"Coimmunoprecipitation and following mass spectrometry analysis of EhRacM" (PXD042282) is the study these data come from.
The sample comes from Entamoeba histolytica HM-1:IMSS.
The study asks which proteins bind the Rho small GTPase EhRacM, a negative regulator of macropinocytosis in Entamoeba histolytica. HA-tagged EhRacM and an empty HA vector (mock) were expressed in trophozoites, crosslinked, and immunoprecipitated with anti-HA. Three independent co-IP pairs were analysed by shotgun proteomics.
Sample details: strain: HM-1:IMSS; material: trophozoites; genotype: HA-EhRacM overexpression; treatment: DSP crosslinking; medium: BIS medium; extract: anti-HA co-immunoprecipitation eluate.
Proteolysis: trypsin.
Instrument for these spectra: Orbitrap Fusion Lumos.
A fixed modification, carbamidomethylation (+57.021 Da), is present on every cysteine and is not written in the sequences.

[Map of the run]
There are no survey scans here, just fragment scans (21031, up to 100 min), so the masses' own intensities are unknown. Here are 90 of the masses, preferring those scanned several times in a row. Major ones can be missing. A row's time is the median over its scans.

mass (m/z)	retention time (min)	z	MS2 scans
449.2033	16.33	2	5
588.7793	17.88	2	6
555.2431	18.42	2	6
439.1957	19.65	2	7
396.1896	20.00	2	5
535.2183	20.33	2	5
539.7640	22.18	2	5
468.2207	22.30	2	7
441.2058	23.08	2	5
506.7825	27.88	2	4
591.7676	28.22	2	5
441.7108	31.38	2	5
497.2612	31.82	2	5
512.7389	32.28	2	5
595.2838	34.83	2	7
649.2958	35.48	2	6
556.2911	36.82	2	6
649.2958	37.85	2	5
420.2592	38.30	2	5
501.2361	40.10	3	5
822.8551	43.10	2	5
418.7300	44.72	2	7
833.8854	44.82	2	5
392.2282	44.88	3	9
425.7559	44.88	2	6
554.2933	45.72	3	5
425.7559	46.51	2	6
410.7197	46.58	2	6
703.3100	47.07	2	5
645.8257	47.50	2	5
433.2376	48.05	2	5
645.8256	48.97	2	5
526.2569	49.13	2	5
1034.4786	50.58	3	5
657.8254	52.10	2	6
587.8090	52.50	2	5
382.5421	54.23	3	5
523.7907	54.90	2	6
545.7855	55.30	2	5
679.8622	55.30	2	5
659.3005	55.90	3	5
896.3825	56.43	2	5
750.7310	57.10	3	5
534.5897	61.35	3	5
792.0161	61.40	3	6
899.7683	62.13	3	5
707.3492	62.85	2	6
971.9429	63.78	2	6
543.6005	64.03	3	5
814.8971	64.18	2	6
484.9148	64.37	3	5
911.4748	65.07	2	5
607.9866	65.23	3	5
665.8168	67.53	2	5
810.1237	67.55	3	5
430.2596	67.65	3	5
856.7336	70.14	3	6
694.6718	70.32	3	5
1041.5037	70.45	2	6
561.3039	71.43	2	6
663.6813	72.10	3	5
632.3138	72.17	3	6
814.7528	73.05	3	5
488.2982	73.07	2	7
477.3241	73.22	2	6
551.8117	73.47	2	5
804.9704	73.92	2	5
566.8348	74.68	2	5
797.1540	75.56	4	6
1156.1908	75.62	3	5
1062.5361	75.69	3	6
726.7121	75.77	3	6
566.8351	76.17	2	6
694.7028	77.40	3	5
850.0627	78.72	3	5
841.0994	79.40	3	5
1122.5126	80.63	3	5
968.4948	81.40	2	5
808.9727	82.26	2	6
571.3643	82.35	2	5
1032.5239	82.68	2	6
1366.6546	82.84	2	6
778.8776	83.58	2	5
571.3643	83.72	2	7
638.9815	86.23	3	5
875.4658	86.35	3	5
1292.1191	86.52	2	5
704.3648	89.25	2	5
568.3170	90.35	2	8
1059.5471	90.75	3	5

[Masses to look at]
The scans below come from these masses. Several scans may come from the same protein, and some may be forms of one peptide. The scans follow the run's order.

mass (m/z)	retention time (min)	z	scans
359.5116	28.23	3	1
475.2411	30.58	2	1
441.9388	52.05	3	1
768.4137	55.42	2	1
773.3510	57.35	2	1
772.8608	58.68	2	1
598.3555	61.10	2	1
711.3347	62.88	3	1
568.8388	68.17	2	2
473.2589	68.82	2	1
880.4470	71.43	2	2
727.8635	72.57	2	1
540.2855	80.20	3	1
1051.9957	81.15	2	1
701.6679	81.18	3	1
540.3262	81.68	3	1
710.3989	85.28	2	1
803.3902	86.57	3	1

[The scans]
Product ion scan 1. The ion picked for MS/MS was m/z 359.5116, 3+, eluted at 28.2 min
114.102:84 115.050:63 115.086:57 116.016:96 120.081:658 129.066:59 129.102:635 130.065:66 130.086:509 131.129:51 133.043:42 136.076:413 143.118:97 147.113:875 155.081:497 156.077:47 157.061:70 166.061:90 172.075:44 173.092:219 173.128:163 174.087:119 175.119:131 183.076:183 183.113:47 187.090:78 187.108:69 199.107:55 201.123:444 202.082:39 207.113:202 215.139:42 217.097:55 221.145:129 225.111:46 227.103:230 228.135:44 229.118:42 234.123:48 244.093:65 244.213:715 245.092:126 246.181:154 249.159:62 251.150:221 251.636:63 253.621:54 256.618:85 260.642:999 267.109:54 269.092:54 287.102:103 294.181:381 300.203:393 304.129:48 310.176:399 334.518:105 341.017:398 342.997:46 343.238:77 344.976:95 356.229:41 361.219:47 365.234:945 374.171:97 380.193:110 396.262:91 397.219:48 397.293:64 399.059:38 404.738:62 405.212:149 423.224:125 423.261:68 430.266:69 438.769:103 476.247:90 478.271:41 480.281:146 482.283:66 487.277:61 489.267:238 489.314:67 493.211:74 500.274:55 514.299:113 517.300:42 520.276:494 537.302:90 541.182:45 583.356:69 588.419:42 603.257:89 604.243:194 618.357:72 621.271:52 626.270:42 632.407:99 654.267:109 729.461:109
Hits: {"IHECGGLYK": 0.99}
Protein: tyrosine--tRNA ligase (EHI_009240, C4LZ12)
Assignments: y1-H2O 129.102; y1-NH3 130.086; imm. C(cam) 133.043; imm. Y 136.076; y1 147.113; internal GGL 228.135; b2 251.150; y5-NH3 2+ 260.642; y2 310.176; b3 380.193; y3 423.261; y4 480.281; y5-NH3 520.276; y5 537.302; a6 626.270; b6 654.267

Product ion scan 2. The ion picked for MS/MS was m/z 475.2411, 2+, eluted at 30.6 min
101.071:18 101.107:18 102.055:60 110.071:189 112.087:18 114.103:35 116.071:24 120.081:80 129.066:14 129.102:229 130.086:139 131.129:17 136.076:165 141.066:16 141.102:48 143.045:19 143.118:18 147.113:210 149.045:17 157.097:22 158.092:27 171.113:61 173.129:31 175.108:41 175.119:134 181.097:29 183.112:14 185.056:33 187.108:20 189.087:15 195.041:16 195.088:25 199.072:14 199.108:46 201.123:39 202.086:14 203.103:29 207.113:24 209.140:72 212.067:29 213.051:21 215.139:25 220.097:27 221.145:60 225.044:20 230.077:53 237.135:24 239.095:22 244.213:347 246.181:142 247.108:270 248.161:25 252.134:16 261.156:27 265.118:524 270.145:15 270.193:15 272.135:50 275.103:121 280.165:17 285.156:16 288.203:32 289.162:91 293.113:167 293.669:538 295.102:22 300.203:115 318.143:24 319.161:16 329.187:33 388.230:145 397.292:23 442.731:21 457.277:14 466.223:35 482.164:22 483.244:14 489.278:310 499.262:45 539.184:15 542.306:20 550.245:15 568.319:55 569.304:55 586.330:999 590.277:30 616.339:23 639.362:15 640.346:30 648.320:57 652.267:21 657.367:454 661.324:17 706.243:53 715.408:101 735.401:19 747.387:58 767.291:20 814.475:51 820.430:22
Hits: {"EYAPTVNR": 0.99}
Protein: tyrosine--tRNA ligase (EHI_009240, C4LZ12)
Assignments: a1 102.055; imm. R-NH3 112.087; imm. Y 136.076; y1-NH3 158.092; internal PT-CO 171.113; internal TV-CO 173.129; y1 175.119; internal PT-H2O 181.097; internal TV-H2O 183.112; internal PT 199.108; internal TV 201.123; internal APT-H2O 252.134; a2 265.118; internal APT 270.145; y2-NH3 272.135; b2-H2O 275.103; y5-NH3 2+ 285.156; y2 289.162; b2 293.113; y5 2+ 293.669; y6 2+ 329.187; y3 388.230; y4 489.278; y5-H2O 568.319; y5-NH3 569.304; y5 586.330; y6-H2O 639.362; y6-NH3 640.346; y6 657.367; b6 661.324; y7 820.430

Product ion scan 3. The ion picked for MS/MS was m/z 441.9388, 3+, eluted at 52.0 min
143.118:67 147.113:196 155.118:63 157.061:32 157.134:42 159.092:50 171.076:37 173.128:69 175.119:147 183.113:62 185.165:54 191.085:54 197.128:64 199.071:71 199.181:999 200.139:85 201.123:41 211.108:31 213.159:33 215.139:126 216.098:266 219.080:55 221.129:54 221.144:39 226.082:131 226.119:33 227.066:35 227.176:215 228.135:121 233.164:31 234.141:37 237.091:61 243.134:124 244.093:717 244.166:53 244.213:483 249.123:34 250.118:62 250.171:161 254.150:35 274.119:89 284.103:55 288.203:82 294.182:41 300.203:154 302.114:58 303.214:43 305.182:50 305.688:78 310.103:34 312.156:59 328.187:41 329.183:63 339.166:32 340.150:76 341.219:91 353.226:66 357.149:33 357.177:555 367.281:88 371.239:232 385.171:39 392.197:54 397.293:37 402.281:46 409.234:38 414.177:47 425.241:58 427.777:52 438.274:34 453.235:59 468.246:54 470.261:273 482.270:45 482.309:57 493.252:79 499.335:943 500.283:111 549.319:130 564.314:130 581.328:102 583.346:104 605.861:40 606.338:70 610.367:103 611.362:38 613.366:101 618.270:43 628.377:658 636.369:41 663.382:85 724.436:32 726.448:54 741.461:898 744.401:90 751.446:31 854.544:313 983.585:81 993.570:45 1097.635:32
Hits: {"LINEIIEPVRK": 0.99}
Protein: tyrosine--tRNA ligase (EHI_009240, C4LZ12)
Assignments: y1 147.113; internal PV 197.128; a2 199.181; internal IN-CO 200.139; internal EI-CO 215.139; internal NE-CO 216.098; internal NE-H2O 226.082; b2 227.176; internal IN 228.135; internal EI 243.134; internal NE 244.093; y4 2+ 250.171; y2 303.214; y5-H2O 2+ 305.688; internal INE-H2O 339.166; b3 341.219; internal INE 357.177; y3 402.281; y7 2+ 427.777; b4-NH3 453.235; b4 470.261; internal EPVR 482.270; y4-NH3 482.309; y4 499.335; y9 2+ 549.319; b5 583.346; y10 2+ 605.861; y5-H2O 610.367; y5 628.377; y6-NH3 724.436; y6 741.461; y7 854.544; y8 983.585; y9 1097.635

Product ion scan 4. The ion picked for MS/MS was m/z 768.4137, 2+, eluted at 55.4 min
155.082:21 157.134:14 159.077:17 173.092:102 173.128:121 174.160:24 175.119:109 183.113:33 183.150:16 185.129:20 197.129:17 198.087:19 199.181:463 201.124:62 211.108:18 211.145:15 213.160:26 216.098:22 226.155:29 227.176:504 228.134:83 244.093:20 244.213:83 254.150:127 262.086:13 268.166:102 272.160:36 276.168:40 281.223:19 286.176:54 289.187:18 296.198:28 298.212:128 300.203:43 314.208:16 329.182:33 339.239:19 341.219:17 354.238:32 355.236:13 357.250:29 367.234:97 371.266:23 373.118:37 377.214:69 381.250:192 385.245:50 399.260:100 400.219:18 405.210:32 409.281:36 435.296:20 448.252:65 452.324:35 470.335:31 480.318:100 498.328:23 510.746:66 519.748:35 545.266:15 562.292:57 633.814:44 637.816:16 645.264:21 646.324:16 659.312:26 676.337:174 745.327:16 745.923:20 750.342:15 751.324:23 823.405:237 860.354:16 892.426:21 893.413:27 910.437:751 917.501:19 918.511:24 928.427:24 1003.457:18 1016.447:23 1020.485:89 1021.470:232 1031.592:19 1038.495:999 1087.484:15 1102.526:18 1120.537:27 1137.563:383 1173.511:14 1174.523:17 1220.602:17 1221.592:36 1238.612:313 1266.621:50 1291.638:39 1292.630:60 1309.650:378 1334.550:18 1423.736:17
Hits: {"LLATVQSFNNATTR": 0.99}
Protein: tyrosine--tRNA ligase (EHI_009240, C4LZ12)
Assignments: internal AT-H2O 155.082; internal LA-CO 157.134; internal AT 173.092; internal TV-CO 173.128; y1 175.119; internal TV-H2O 183.113; internal LA 185.129; internal QS-H2O 198.087; a2 199.181; internal TV 201.124; internal QS 216.098; b2 227.176; internal VQ 228.134; internal ATV-H2O 254.150; internal LAT-H2O 268.166; internal ATV 272.160; y2 276.168; internal LAT 286.176; b3 298.212; internal TVQ 329.182; a4 371.266; y3 377.214; b4-H2O 381.250; internal LATV 385.245; b4 399.260; internal ATVQ 400.219; y4 448.252; a5 470.335; b5-H2O 480.318; b5 498.328; y9-H2O 2+ 510.746; y9 2+ 519.748; y5-NH3 545.266; y5 562.292; y12-H2O 2+ 646.324; y6-NH3 659.312; y6 676.337; y7 823.405; y8-H2O 892.426; y8-NH3 893.413; y8 910.437; y9-H2O 1020.485; y9-NH3 1021.470; y9 1038.495; y10-NH3 1120.537; y10 1137.563; y11-H2O 1220.602; y11-NH3 1221.592; y11 1238.612; y12-H2O 1291.638; y12-NH3 1292.630; y12 1309.650

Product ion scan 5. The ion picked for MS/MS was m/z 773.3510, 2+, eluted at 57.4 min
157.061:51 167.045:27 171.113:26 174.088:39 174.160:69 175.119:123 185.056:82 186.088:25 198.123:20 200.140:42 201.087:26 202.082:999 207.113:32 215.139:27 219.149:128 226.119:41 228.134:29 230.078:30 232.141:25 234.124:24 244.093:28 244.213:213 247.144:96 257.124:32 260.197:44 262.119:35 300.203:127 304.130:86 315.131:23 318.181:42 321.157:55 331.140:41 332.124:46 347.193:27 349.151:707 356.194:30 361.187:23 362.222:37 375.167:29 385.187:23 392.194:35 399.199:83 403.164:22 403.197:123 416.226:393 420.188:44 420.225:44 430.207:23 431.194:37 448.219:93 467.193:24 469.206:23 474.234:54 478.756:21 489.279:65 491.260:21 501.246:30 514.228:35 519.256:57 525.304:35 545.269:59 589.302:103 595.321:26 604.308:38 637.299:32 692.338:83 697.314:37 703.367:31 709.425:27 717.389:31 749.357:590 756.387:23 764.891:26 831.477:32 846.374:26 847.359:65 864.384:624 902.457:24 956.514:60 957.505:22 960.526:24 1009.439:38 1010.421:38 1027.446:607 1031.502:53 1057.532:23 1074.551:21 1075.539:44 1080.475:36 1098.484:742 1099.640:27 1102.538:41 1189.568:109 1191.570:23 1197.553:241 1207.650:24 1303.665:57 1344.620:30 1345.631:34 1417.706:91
Hits: {"SNFVAYN[Deamidated]GFEPSGR": 0.99}
Protein: tyrosine--tRNA ligase (EHI_009240, C4LZ12)
Assignments: internal VA 171.113; a2 174.088; y1 175.119; b2-NH3 185.056; b2 202.082; internal FV-CO 219.149; y2 232.141; internal NF-CO 234.124; internal FV 247.144; internal NF 262.119; internal FVA 318.181; a3 321.157; b3-H2O 331.140; b3-NH3 332.124; b3 349.151; internal NFV 361.187; y4-NH3 399.199; y4 416.226; a4 420.225; b4-H2O 430.207; b4-NH3 431.194; b4 448.219; a5 491.260; b5-H2O 501.246; y9 2+ 514.228; b5 519.256; y5 545.269; y6 692.338; y7 749.357; y8-H2O 846.374; y8-NH3 847.359; y8 864.384; y9-H2O 1009.439; y9-NH3 1010.421; y9 1027.446; y10-H2O 1080.475; y10 1098.484; y11 1197.553; y12 1344.620; y12 M+1 1345.631

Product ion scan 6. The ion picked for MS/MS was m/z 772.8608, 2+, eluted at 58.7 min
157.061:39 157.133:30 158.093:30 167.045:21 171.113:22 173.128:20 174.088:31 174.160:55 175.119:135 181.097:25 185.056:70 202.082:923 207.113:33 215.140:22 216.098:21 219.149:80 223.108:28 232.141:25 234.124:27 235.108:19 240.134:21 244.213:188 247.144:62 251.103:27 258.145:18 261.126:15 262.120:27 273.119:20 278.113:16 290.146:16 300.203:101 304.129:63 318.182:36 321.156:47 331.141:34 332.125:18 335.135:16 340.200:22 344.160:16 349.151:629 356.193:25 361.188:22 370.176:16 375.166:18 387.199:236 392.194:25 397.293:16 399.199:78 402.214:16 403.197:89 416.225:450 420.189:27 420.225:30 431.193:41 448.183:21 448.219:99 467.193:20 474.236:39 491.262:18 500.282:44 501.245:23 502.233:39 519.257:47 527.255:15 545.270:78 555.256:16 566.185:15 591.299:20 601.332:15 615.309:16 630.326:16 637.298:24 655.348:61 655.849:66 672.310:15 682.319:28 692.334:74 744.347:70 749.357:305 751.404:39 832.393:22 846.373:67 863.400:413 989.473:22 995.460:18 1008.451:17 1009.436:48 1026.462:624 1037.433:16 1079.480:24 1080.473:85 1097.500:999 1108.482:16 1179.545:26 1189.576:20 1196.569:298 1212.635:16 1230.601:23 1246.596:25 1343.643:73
Against scan 5, the neutral mass is about 0.98 Da lighter. Shared peaks include scan 5's b4, b5, y1, y2, y4, y5, y6 and y7. Moved by the same mass: scan 5's y8 to 863.400, y9 to 1026.462, y10 to 1097.500, y11 to 1196.569, y12 to 1343.643.
Hits: {"SNFVAYNGFEPSGR": 0.99}
Protein: tyrosine--tRNA ligase (EHI_009240, C4LZ12)
Assignments: y1-NH3 158.093; internal VA 171.113; a2 174.088; y1 175.119; b2-NH3 185.056; b2 202.082; internal AY-CO 207.113; internal FV-CO 219.149; y2 232.141; internal NF-CO 234.124; internal AY 235.108; internal FV 247.144; internal NF 262.120; internal YN 278.113; internal FVA 318.182; a3 321.156; b3-H2O 331.141; b3-NH3 332.125; internal YNG 335.135; b3 349.151; internal NFV 361.188; y4-NH3 399.199; y4 416.225; a4 420.225; b4-NH3 431.193; internal NGFE 448.183; b4 448.219; a5 491.262; b5-H2O 501.245; b5-NH3 502.233; b5 519.257; y5-H2O 527.255; y5 545.270; b6 682.319; y6 692.334; y7 749.357; y8-NH3 846.373; y8 863.400; y9-H2O 1008.451; y9-NH3 1009.436; y9 1026.462; y10-H2O 1079.480; y10-NH3 1080.473; y10 1097.500; y11-NH3 1179.545; y11 1196.569; y12 1343.643

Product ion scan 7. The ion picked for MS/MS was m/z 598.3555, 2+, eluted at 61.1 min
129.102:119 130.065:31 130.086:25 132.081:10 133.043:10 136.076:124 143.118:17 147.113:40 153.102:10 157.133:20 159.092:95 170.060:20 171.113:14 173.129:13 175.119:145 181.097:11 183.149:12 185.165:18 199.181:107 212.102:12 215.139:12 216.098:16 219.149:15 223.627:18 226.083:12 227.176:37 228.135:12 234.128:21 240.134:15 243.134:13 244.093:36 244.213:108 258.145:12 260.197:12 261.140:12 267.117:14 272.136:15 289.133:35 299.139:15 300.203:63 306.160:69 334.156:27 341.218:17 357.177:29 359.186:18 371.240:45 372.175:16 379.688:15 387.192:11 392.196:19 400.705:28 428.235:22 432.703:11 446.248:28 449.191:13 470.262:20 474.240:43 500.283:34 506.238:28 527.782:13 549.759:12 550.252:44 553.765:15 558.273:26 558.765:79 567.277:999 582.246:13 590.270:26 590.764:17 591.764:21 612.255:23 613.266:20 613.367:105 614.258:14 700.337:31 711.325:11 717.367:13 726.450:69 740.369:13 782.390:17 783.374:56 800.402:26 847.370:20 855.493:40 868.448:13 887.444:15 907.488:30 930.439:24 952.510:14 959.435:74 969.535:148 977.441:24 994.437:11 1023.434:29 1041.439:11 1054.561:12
Compared with scan 3, the neutral mass is about 128.10 Da lighter. Recurring here: scan 3's b2, b3 and b4. Moved by the same mass: scan 3's y2 to 175.119 (y1 here), y4 to 371.240 (y3 here), y5 to 500.283 (y4 here), y6 to 613.367 (y5 here), y7 to 726.450 (y6 here).
Hits: {"LINEIIEPVR": 0.99}
Protein: tyrosine--tRNA ligase (EHI_009240, C4LZ12)
Assignments: y1 175.119; a2 199.181; b2 227.176; b3 341.218; y3 371.240; b4 470.262; y4 500.283; y5 613.367; y6 726.450; y7 855.493; y8-NH3 952.510; y8 969.535

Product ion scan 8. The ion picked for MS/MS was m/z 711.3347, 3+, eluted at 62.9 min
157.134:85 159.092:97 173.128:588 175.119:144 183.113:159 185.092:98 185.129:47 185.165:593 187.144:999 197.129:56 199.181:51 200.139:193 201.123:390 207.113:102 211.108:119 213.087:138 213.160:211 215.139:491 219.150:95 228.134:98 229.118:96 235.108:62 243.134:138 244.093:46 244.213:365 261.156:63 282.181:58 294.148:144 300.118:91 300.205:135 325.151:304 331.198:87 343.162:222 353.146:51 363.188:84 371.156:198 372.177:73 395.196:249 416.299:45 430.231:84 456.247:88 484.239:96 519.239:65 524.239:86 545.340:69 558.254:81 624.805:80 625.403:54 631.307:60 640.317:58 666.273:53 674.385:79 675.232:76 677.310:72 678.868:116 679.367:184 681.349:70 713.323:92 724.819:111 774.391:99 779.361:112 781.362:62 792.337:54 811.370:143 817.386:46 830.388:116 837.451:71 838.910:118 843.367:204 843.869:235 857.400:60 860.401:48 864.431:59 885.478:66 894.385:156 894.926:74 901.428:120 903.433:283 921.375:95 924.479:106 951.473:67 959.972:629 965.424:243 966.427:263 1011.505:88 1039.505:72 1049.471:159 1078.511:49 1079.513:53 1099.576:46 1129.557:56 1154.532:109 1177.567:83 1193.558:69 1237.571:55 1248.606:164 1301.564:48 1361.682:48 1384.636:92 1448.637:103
Hits: {"SIPDSAIFM[Oxidation]DDSYEEIKR": 0.99}
Protein: tyrosine--tRNA ligase (EHI_009240, C4LZ12)
Assignments: a2 173.128; y1 175.119; b2-H2O 183.113; y3-NH3 2+ 200.139; b2 201.123; internal PDS 300.118; internal PDSA 371.156; internal EEI 372.177; b4-H2O 395.196; y3 416.299; internal PDSAI 484.239; y4 545.340; internal PDSAIF 631.307; y5 674.385; y11 2+ 724.819; y12 2+ 781.362; y6 837.451; y14 2+ 860.401; y7 924.479; y16 2+ 966.427; y8 1039.505; y9 1154.532; y10-CH4SO 1237.571; y10 1301.564; y11-CH4SO 1384.636; y11 1448.637

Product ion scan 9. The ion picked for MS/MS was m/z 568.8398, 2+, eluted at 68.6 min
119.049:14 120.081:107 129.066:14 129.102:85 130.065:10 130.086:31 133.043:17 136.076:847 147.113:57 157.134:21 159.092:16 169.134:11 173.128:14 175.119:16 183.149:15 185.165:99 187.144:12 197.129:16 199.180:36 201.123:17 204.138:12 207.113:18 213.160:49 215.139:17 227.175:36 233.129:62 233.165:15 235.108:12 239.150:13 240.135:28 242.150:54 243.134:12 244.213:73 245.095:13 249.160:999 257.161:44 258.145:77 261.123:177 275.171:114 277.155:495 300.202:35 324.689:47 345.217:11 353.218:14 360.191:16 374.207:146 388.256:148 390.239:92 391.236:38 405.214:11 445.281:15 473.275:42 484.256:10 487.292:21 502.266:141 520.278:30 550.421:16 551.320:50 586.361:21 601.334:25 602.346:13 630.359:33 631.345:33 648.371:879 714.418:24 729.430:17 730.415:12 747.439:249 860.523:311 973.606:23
Hits: {"YIIVPYLQK": 0.99}
Protein: tyrosine--tRNA ligase (EHI_009240, C4LZ12)
Assignments: y1-H2O 129.102; y1-NH3 130.086; imm. Y 136.076; y1 147.113; internal VP-CO 169.134; internal IV-CO 185.165; internal VP 197.129; internal II-CO 199.180; internal IV 213.160; internal II 227.175; internal PY-CO 233.129; internal LQ 242.150; a2 249.160; y2-H2O 257.161; y2-NH3 258.145; internal PY 261.123; y2 275.171; b2 277.155; y5 2+ 324.689; internal VPY 360.191; internal PYL 374.207; y3 388.256; b3 390.239; internal YLQ 405.214; internal IVPY 473.275; internal PYLQ 502.266; y4 551.320; b5 586.361; y5-NH3 631.345; y5 648.371; y6-NH3 730.415; y6 747.439; y7 860.523; y8 973.606

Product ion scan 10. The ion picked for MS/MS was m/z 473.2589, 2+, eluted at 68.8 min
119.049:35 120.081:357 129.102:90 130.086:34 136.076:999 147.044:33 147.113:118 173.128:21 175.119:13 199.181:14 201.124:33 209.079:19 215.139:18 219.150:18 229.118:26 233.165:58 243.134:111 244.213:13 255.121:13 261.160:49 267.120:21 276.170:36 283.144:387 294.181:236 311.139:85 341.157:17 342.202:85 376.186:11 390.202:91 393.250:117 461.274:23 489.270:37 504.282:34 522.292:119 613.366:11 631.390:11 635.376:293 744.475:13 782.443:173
Hits: {"YFIEVFK": 0.99}
Protein: tyrosine--tRNA ligase (EHI_009240, C4LZ12)
Assignments: imm. F 120.081; y1-H2O 129.102; y1-NH3 130.086; imm. Y 136.076; y1 147.113; internal EV-CO 201.124; internal IE-CO 215.139; internal EV 229.118; internal FI-CO 233.165; internal IE 243.134; internal FI 261.160; y2-H2O 276.170; a2 283.144; y2 294.181; b2 311.139; internal IEV 342.202; internal EVF 376.186; internal FIE 390.202; y3 393.250; internal FIEV 489.270; y4-H2O 504.282; y4 522.292; y5 635.376; y6 782.443

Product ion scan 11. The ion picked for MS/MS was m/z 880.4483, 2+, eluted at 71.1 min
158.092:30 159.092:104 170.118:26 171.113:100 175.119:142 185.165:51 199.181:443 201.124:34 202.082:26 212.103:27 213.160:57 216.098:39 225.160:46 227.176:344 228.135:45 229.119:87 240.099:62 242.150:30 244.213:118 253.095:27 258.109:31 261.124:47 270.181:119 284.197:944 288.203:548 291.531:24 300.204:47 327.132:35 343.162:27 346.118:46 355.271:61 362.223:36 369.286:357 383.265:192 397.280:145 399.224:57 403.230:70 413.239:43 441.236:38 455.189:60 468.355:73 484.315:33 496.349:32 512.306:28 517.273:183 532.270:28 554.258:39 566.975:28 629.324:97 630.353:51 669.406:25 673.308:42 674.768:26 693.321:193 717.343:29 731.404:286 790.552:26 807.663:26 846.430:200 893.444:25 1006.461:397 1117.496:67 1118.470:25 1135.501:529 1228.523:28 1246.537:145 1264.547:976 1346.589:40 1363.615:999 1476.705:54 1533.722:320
Hits: {"LLGIVEECDTINDLR": 0.99}
Protein: tyrosine--tRNA ligase (EHI_009240, C4LZ12)
Assignments: y1-NH3 158.092; internal LG 171.113; y1 175.119; internal IV-CO 185.165; a2 199.181; internal VE-CO 201.124; internal IV 213.160; b2 227.176; internal IN 228.135; internal VE 229.119; internal GIV 270.181; b3 284.197; y2 288.203; internal IND 343.162; a4 369.286; internal LGIV 383.265; b4 397.280; internal GIVE 399.224; y3 403.230; a5 468.355; b5 496.349; y4 517.273; y5 630.353; y11-H2O 2+ 673.308; y6 731.404; y7 846.430; y8 1006.461; y9-H2O 1117.496; y9-NH3 1118.470; y9 1135.501; y10-H2O 1246.537; y10 1264.547; y11-NH3 1346.589; y11 1363.615; y12 1476.705; y13 1533.722

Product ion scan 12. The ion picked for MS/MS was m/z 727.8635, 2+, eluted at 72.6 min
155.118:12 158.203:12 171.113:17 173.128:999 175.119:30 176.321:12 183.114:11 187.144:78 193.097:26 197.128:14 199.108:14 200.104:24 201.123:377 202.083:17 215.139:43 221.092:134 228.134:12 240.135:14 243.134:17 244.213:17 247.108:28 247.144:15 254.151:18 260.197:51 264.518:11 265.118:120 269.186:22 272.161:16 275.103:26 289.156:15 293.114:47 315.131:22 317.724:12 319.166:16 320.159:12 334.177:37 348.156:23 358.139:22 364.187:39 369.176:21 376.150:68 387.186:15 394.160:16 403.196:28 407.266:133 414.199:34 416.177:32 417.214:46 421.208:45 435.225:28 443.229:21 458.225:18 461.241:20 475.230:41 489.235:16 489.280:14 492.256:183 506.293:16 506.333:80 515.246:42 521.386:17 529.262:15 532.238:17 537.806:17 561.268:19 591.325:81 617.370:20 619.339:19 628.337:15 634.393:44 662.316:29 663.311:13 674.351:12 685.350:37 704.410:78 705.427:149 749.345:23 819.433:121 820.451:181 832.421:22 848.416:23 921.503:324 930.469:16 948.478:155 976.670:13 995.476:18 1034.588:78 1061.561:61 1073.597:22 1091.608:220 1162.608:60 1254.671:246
Hits: {"EYTLEDIVPGYR": 0.99}
Protein: tyrosine--tRNA ligase (EHI_009240, C4LZ12)
Assignments: y1 175.119; internal VPG 254.151; a2 265.118; b2-H2O 275.103; b2 293.114; b3-H2O 376.150; b3 394.160; internal VPGY 417.214; y4-NH3 475.230; b4-H2O 489.235; y4 492.256; y5 591.325; y6 704.410; y7 819.433; y8-H2O 930.469; y8 948.478; y9 1061.561; y10 1162.608
Another precursor seems to contribute: TVYGLTDAQVFLK, 2+, precursor 727.90. Ions: b2 201.123; y2 260.197; b3 364.187; y3 407.266; b4 421.208; y4 506.333; y5 634.393; y6 705.427; y7 820.451; y8 921.503; y9 1034.588; y10 1091.608; y11 1254.671

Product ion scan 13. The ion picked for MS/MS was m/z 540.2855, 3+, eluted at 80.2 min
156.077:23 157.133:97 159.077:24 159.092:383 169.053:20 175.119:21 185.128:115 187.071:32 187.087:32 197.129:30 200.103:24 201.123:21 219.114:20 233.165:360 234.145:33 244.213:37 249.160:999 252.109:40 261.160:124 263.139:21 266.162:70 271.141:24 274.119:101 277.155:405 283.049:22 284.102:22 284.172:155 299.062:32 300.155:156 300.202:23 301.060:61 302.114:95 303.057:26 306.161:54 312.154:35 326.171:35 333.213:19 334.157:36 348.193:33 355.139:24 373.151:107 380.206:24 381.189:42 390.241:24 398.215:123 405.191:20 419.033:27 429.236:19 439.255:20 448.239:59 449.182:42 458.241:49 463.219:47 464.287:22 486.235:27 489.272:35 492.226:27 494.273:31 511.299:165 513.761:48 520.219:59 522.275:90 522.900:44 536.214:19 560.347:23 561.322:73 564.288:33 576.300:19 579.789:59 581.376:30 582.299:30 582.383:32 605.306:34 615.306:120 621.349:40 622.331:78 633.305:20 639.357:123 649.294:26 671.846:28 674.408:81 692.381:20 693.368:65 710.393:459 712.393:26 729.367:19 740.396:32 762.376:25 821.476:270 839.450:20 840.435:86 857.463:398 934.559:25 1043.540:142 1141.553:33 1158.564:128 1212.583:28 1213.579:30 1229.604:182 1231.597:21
Hits: {"IYIADWFAQLNHK": 0.99}
Protein: tyrosine--tRNA ligase (EHI_009240, C4LZ12)
Assignments: internal IA-CO 157.133; internal AD-CO 159.077; imm. W 159.092; internal IA 185.128; internal AD 187.071; internal AQ 200.103; internal FA 219.114; a2 249.160; internal NH 252.109; y2-H2O 266.162; internal DW-CO 274.119; b2 277.155; y2 284.172; internal IAD 300.155; internal DW 302.114; internal WF-CO 306.161; internal WF 334.157; internal YIA 348.193; internal ADW 373.151; y3-H2O 380.206; y3-NH3 381.189; b3 390.241; y3 398.215; internal WFA 405.191; y7 2+ 429.236; internal DWF 449.182; internal YIAD 463.219; internal IADW 486.235; y4-NH3 494.273; y4 511.299; y8-NH3 2+ 513.761; internal ADWF 520.219; y8 2+ 522.275; b5 576.300; y9 2+ 579.789; y10 2+ 615.306; y5-NH3 622.331; y5 639.357; y11 2+ 671.846; y6-NH3 693.368; y6 710.393; b6 762.376; y7-NH3 840.435; y7 857.463; y8 1043.540; y9-NH3 1141.553; y9 1158.564; y10-NH3 1212.583; y10-NH3 M+1 1213.579; y10 1229.604

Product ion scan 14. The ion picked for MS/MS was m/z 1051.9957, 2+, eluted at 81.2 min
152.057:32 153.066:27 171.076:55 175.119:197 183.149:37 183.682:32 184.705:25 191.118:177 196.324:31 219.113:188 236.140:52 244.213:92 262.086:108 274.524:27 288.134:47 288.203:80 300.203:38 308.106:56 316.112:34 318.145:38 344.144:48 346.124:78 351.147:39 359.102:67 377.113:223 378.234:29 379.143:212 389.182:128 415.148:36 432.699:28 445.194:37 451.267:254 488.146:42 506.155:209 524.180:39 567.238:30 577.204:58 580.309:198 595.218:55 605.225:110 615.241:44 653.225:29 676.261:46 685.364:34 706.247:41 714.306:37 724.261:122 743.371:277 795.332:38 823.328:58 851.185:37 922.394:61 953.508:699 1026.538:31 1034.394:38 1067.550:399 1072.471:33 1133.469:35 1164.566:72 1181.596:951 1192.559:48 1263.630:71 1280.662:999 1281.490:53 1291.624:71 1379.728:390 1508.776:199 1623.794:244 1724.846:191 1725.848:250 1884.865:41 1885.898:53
Hits: {"AFCTDEVVNNPIYEYLR": 0.99}
Protein: tyrosine--tRNA ligase (EHI_009240, C4LZ12)
Assignments: y1 175.119; a2 191.118; b2 219.113; internal CT 262.086; y2 288.203; internal FC 308.106; internal DEV 344.144; internal TDE 346.124; a3 351.147; internal CTD-H2O 359.102; internal CTD 377.113; b3 379.143; internal TDEV 445.194; y3 451.267; internal CTDE 506.155; internal FCTD 524.180; b5-H2O 577.204; y4 580.309; b5 595.218; b6-H2O 706.247; b6 724.261; y5 743.371; a7 795.332; b7 823.328; b8 922.394; y7 953.508; y8 1067.550; y9-NH3 1164.566; y9 1181.596; y10-NH3 1263.630; y10 1280.662; y11 1379.728; y12 1508.776; y13 1623.794; y14 1724.846; y14 M+1 1725.848; y15 1884.865

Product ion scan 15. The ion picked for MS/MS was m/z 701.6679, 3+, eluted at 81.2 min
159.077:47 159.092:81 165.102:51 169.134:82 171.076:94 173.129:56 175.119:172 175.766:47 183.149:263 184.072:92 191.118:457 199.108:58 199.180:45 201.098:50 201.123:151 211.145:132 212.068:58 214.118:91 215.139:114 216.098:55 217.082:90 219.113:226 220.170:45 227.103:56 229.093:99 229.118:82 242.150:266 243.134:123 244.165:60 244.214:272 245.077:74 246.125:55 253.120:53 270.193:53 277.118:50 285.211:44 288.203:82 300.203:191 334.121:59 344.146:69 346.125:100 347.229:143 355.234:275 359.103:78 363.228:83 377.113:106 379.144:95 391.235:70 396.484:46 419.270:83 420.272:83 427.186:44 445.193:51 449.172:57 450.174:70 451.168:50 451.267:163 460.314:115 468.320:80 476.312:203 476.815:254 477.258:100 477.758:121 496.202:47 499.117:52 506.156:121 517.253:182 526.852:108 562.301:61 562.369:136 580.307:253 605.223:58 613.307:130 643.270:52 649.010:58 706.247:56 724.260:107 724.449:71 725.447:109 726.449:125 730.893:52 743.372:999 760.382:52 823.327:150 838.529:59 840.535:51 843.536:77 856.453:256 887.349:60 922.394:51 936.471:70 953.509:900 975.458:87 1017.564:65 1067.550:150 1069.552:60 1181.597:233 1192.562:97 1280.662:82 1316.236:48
The same neutral mass as scan 14, in a different charge state and at about the same time. Shared peaks include that scan's y2, y3, y4, y5, y7, y8, y9 and y10.
Hits: {"AFCTDEVVNNPIYEYLR": 0.99}
Protein: tyrosine--tRNA ligase (EHI_009240, C4LZ12)
Assignments: y1 175.119; a2 191.118; b2 219.113; y2-H2O 270.193; y2 288.203; internal DEV 344.146; internal TDE 346.125; internal CTD-H2O 359.103; internal CTD 377.113; b3 379.144; internal TDEV 445.193; y3 451.267; y7 2+ 477.258; y7 2+ M+1 477.758; internal CTDE 506.156; y4-H2O 562.301; y4 580.307; b6-H2O 706.247; b6 724.260; y5 743.372; b7 823.327; y6 856.453; b8 922.394; y7 953.509; y8 1067.550; y9 1181.597; y10 1280.662

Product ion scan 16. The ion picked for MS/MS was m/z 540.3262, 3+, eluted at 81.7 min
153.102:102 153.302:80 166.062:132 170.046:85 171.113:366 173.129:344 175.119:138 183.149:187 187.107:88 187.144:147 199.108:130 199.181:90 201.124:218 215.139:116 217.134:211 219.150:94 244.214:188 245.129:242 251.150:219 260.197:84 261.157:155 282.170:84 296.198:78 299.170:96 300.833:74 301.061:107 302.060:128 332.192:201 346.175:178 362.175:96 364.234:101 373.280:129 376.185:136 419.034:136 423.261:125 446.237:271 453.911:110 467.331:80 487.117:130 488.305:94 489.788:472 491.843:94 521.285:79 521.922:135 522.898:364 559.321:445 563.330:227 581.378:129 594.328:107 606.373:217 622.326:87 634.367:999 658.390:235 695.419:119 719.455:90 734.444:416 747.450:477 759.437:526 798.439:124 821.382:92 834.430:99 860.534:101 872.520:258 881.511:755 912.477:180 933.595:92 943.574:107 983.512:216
Hits: {"IHIAQAILTVLNANK": 0.99}
Protein: tyrosine--tRNA ligase (EHI_009240, C4LZ12)
Assignments: b2 251.150; y2 261.157; b5 2+ 282.170; internal LNA 299.170; y3 332.192; b3 364.234; y4 446.237; y5 559.321; b5 563.330; a6 606.373; b6 634.367; y6 658.390; a7 719.455; b7 747.450; y7 759.437; b8 860.534; y8 872.520; b9-H2O 943.574

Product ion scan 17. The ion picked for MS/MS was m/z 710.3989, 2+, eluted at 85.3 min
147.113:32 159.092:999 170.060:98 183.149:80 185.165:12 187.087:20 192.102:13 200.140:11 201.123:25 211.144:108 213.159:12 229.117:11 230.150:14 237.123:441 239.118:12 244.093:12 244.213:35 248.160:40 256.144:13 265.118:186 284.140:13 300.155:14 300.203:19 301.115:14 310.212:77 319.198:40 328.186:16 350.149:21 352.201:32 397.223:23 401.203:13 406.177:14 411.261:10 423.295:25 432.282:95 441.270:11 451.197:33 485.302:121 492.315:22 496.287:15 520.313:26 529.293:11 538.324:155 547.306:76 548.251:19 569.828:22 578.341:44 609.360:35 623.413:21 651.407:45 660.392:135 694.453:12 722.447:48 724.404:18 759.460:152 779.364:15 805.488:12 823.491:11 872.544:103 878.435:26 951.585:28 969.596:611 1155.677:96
Hits: {"TYWPLVLDIATK": 0.99}
Protein: tyrosine--tRNA ligase (EHI_009240, C4LZ12)
Assignments: y1 147.113; imm. W 159.092; internal PL-CO 183.149; internal LV-CO 185.165; internal LD-CO 201.123; internal PL 211.144; internal LV 213.159; internal LD 229.117; y2-H2O 230.150; a2 237.123; y2 248.160; internal WP-CO 256.144; b2 265.118; internal WP 284.140; internal DIA 300.155; internal PLV 310.212; y3 319.198; internal VLD 328.186; internal YW 350.149; internal WPL 397.223; internal DIAT 401.203; internal PLVL 423.295; y4 432.282; internal LVLD 441.270; b3 451.197; y9 2+ 485.302; y5-H2O 529.293; internal PLVLD 538.324; y5 547.306; b4 548.251; y10-NH3 2+ 569.828; y10 2+ 578.341; internal PLVLDI 651.407; y6 660.392; y7 759.460; y8 872.544; y9-H2O 951.585; y9 969.596; y10 1155.677

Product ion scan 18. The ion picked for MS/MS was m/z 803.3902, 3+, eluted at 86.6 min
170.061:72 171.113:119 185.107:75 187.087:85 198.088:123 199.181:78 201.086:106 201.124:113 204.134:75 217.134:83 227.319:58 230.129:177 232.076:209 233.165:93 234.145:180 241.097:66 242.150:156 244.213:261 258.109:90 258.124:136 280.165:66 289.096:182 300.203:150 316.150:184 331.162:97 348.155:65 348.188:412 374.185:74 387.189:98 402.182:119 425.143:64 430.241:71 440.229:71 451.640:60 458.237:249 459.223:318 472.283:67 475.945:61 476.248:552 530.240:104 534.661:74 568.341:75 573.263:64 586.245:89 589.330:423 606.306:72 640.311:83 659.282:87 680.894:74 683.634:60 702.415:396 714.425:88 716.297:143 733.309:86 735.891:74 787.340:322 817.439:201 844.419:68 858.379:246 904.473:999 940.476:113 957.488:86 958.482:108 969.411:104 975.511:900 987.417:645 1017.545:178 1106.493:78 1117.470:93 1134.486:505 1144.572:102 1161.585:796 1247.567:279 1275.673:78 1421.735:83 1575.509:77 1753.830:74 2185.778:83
Hits: {"ACGIQEGAAEFIWASDLIQNSK": 0.99}
Protein: tyrosine--tRNA ligase (EHI_009240, C4LZ12)
Assignments: internal GI 171.113; internal AE 201.086; internal WA-CO 230.129; b2 232.076; y2 234.145; internal IQ 242.150; internal QE 258.109; internal WA 258.124; b3 289.096; internal SDL 316.150; y3-NH3 331.162; internal AEF 348.155; y3 348.188; a4 374.185; internal ASDL 387.189; b4 402.182; y4-H2O 458.237; y4-NH3 459.223; y4 476.248; b5 530.240; y5 589.330; b6 659.282; y6 702.415; b7 716.297; b8 787.340; y7 817.439; b9 858.379; y8 904.473; y9-H2O 957.488; y9-NH3 958.482; b10-H2O 969.411; y9 975.511; b10 987.417; a11 1106.493; b11-NH3 1117.470; b11 1134.486; y10-NH3 1144.572; y10 1161.585; b12 1247.567; y12 1421.735

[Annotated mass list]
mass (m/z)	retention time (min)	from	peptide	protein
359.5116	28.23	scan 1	IHECGGLYK	tyrosine--tRNA ligase (C4LZ12)
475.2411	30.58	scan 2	EYAPTVNR	tyrosine--tRNA ligase (C4LZ12)
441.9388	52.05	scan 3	LINEIIEPVRK	tyrosine--tRNA ligase (C4LZ12)
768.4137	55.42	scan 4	LLATVQSFNNATTR	tyrosine--tRNA ligase (C4LZ12)
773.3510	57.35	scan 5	SNFVAYN[Deamidated]GFEPSGR	tyrosine--tRNA ligase (C4LZ12)
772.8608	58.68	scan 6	SNFVAYNGFEPSGR	tyrosine--tRNA ligase (C4LZ12)
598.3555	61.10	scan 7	LINEIIEPVR	tyrosine--tRNA ligase (C4LZ12)
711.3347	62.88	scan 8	SIPDSAIFM[Oxidation]DDSYEEIKR	tyrosine--tRNA ligase (C4LZ12)
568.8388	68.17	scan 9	YIIVPYLQK	tyrosine--tRNA ligase (C4LZ12)
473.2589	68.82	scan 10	YFIEVFK	tyrosine--tRNA ligase (C4LZ12)
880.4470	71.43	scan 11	LLGIVEECDTINDLR	tyrosine--tRNA ligase (C4LZ12)
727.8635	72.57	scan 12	EYTLEDIVPGYR	tyrosine--tRNA ligase (C4LZ12)
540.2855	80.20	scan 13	IYIADWFAQLNHK	tyrosine--tRNA ligase (C4LZ12)
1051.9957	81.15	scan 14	AFCTDEVVNNPIYEYLR	tyrosine--tRNA ligase (C4LZ12)
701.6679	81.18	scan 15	AFCTDEVVNNPIYEYLR	tyrosine--tRNA ligase (C4LZ12)
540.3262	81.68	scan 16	IHIAQAILTVLNANK	tyrosine--tRNA ligase (C4LZ12)
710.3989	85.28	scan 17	TYWPLVLDIATK	tyrosine--tRNA ligase (C4LZ12)
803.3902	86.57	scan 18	ACGIQEGAAEFIWASDLIQNSK	tyrosine--tRNA ligase (C4LZ12)

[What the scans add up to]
- Scans 1, 2, 3, 4, 5, 6, 7, 8, 9, 10, 11, 12, 13, 14, 15, 16, 17 and 18: 16 peptides of tyrosine--tRNA ligase (EHI_009240, C4LZ12). These scans cover residues 21-35, 42-92, 106-146, 205-212, 237-254, 259-284, 291-302, 336-346 and 356-369 of its 369 residues.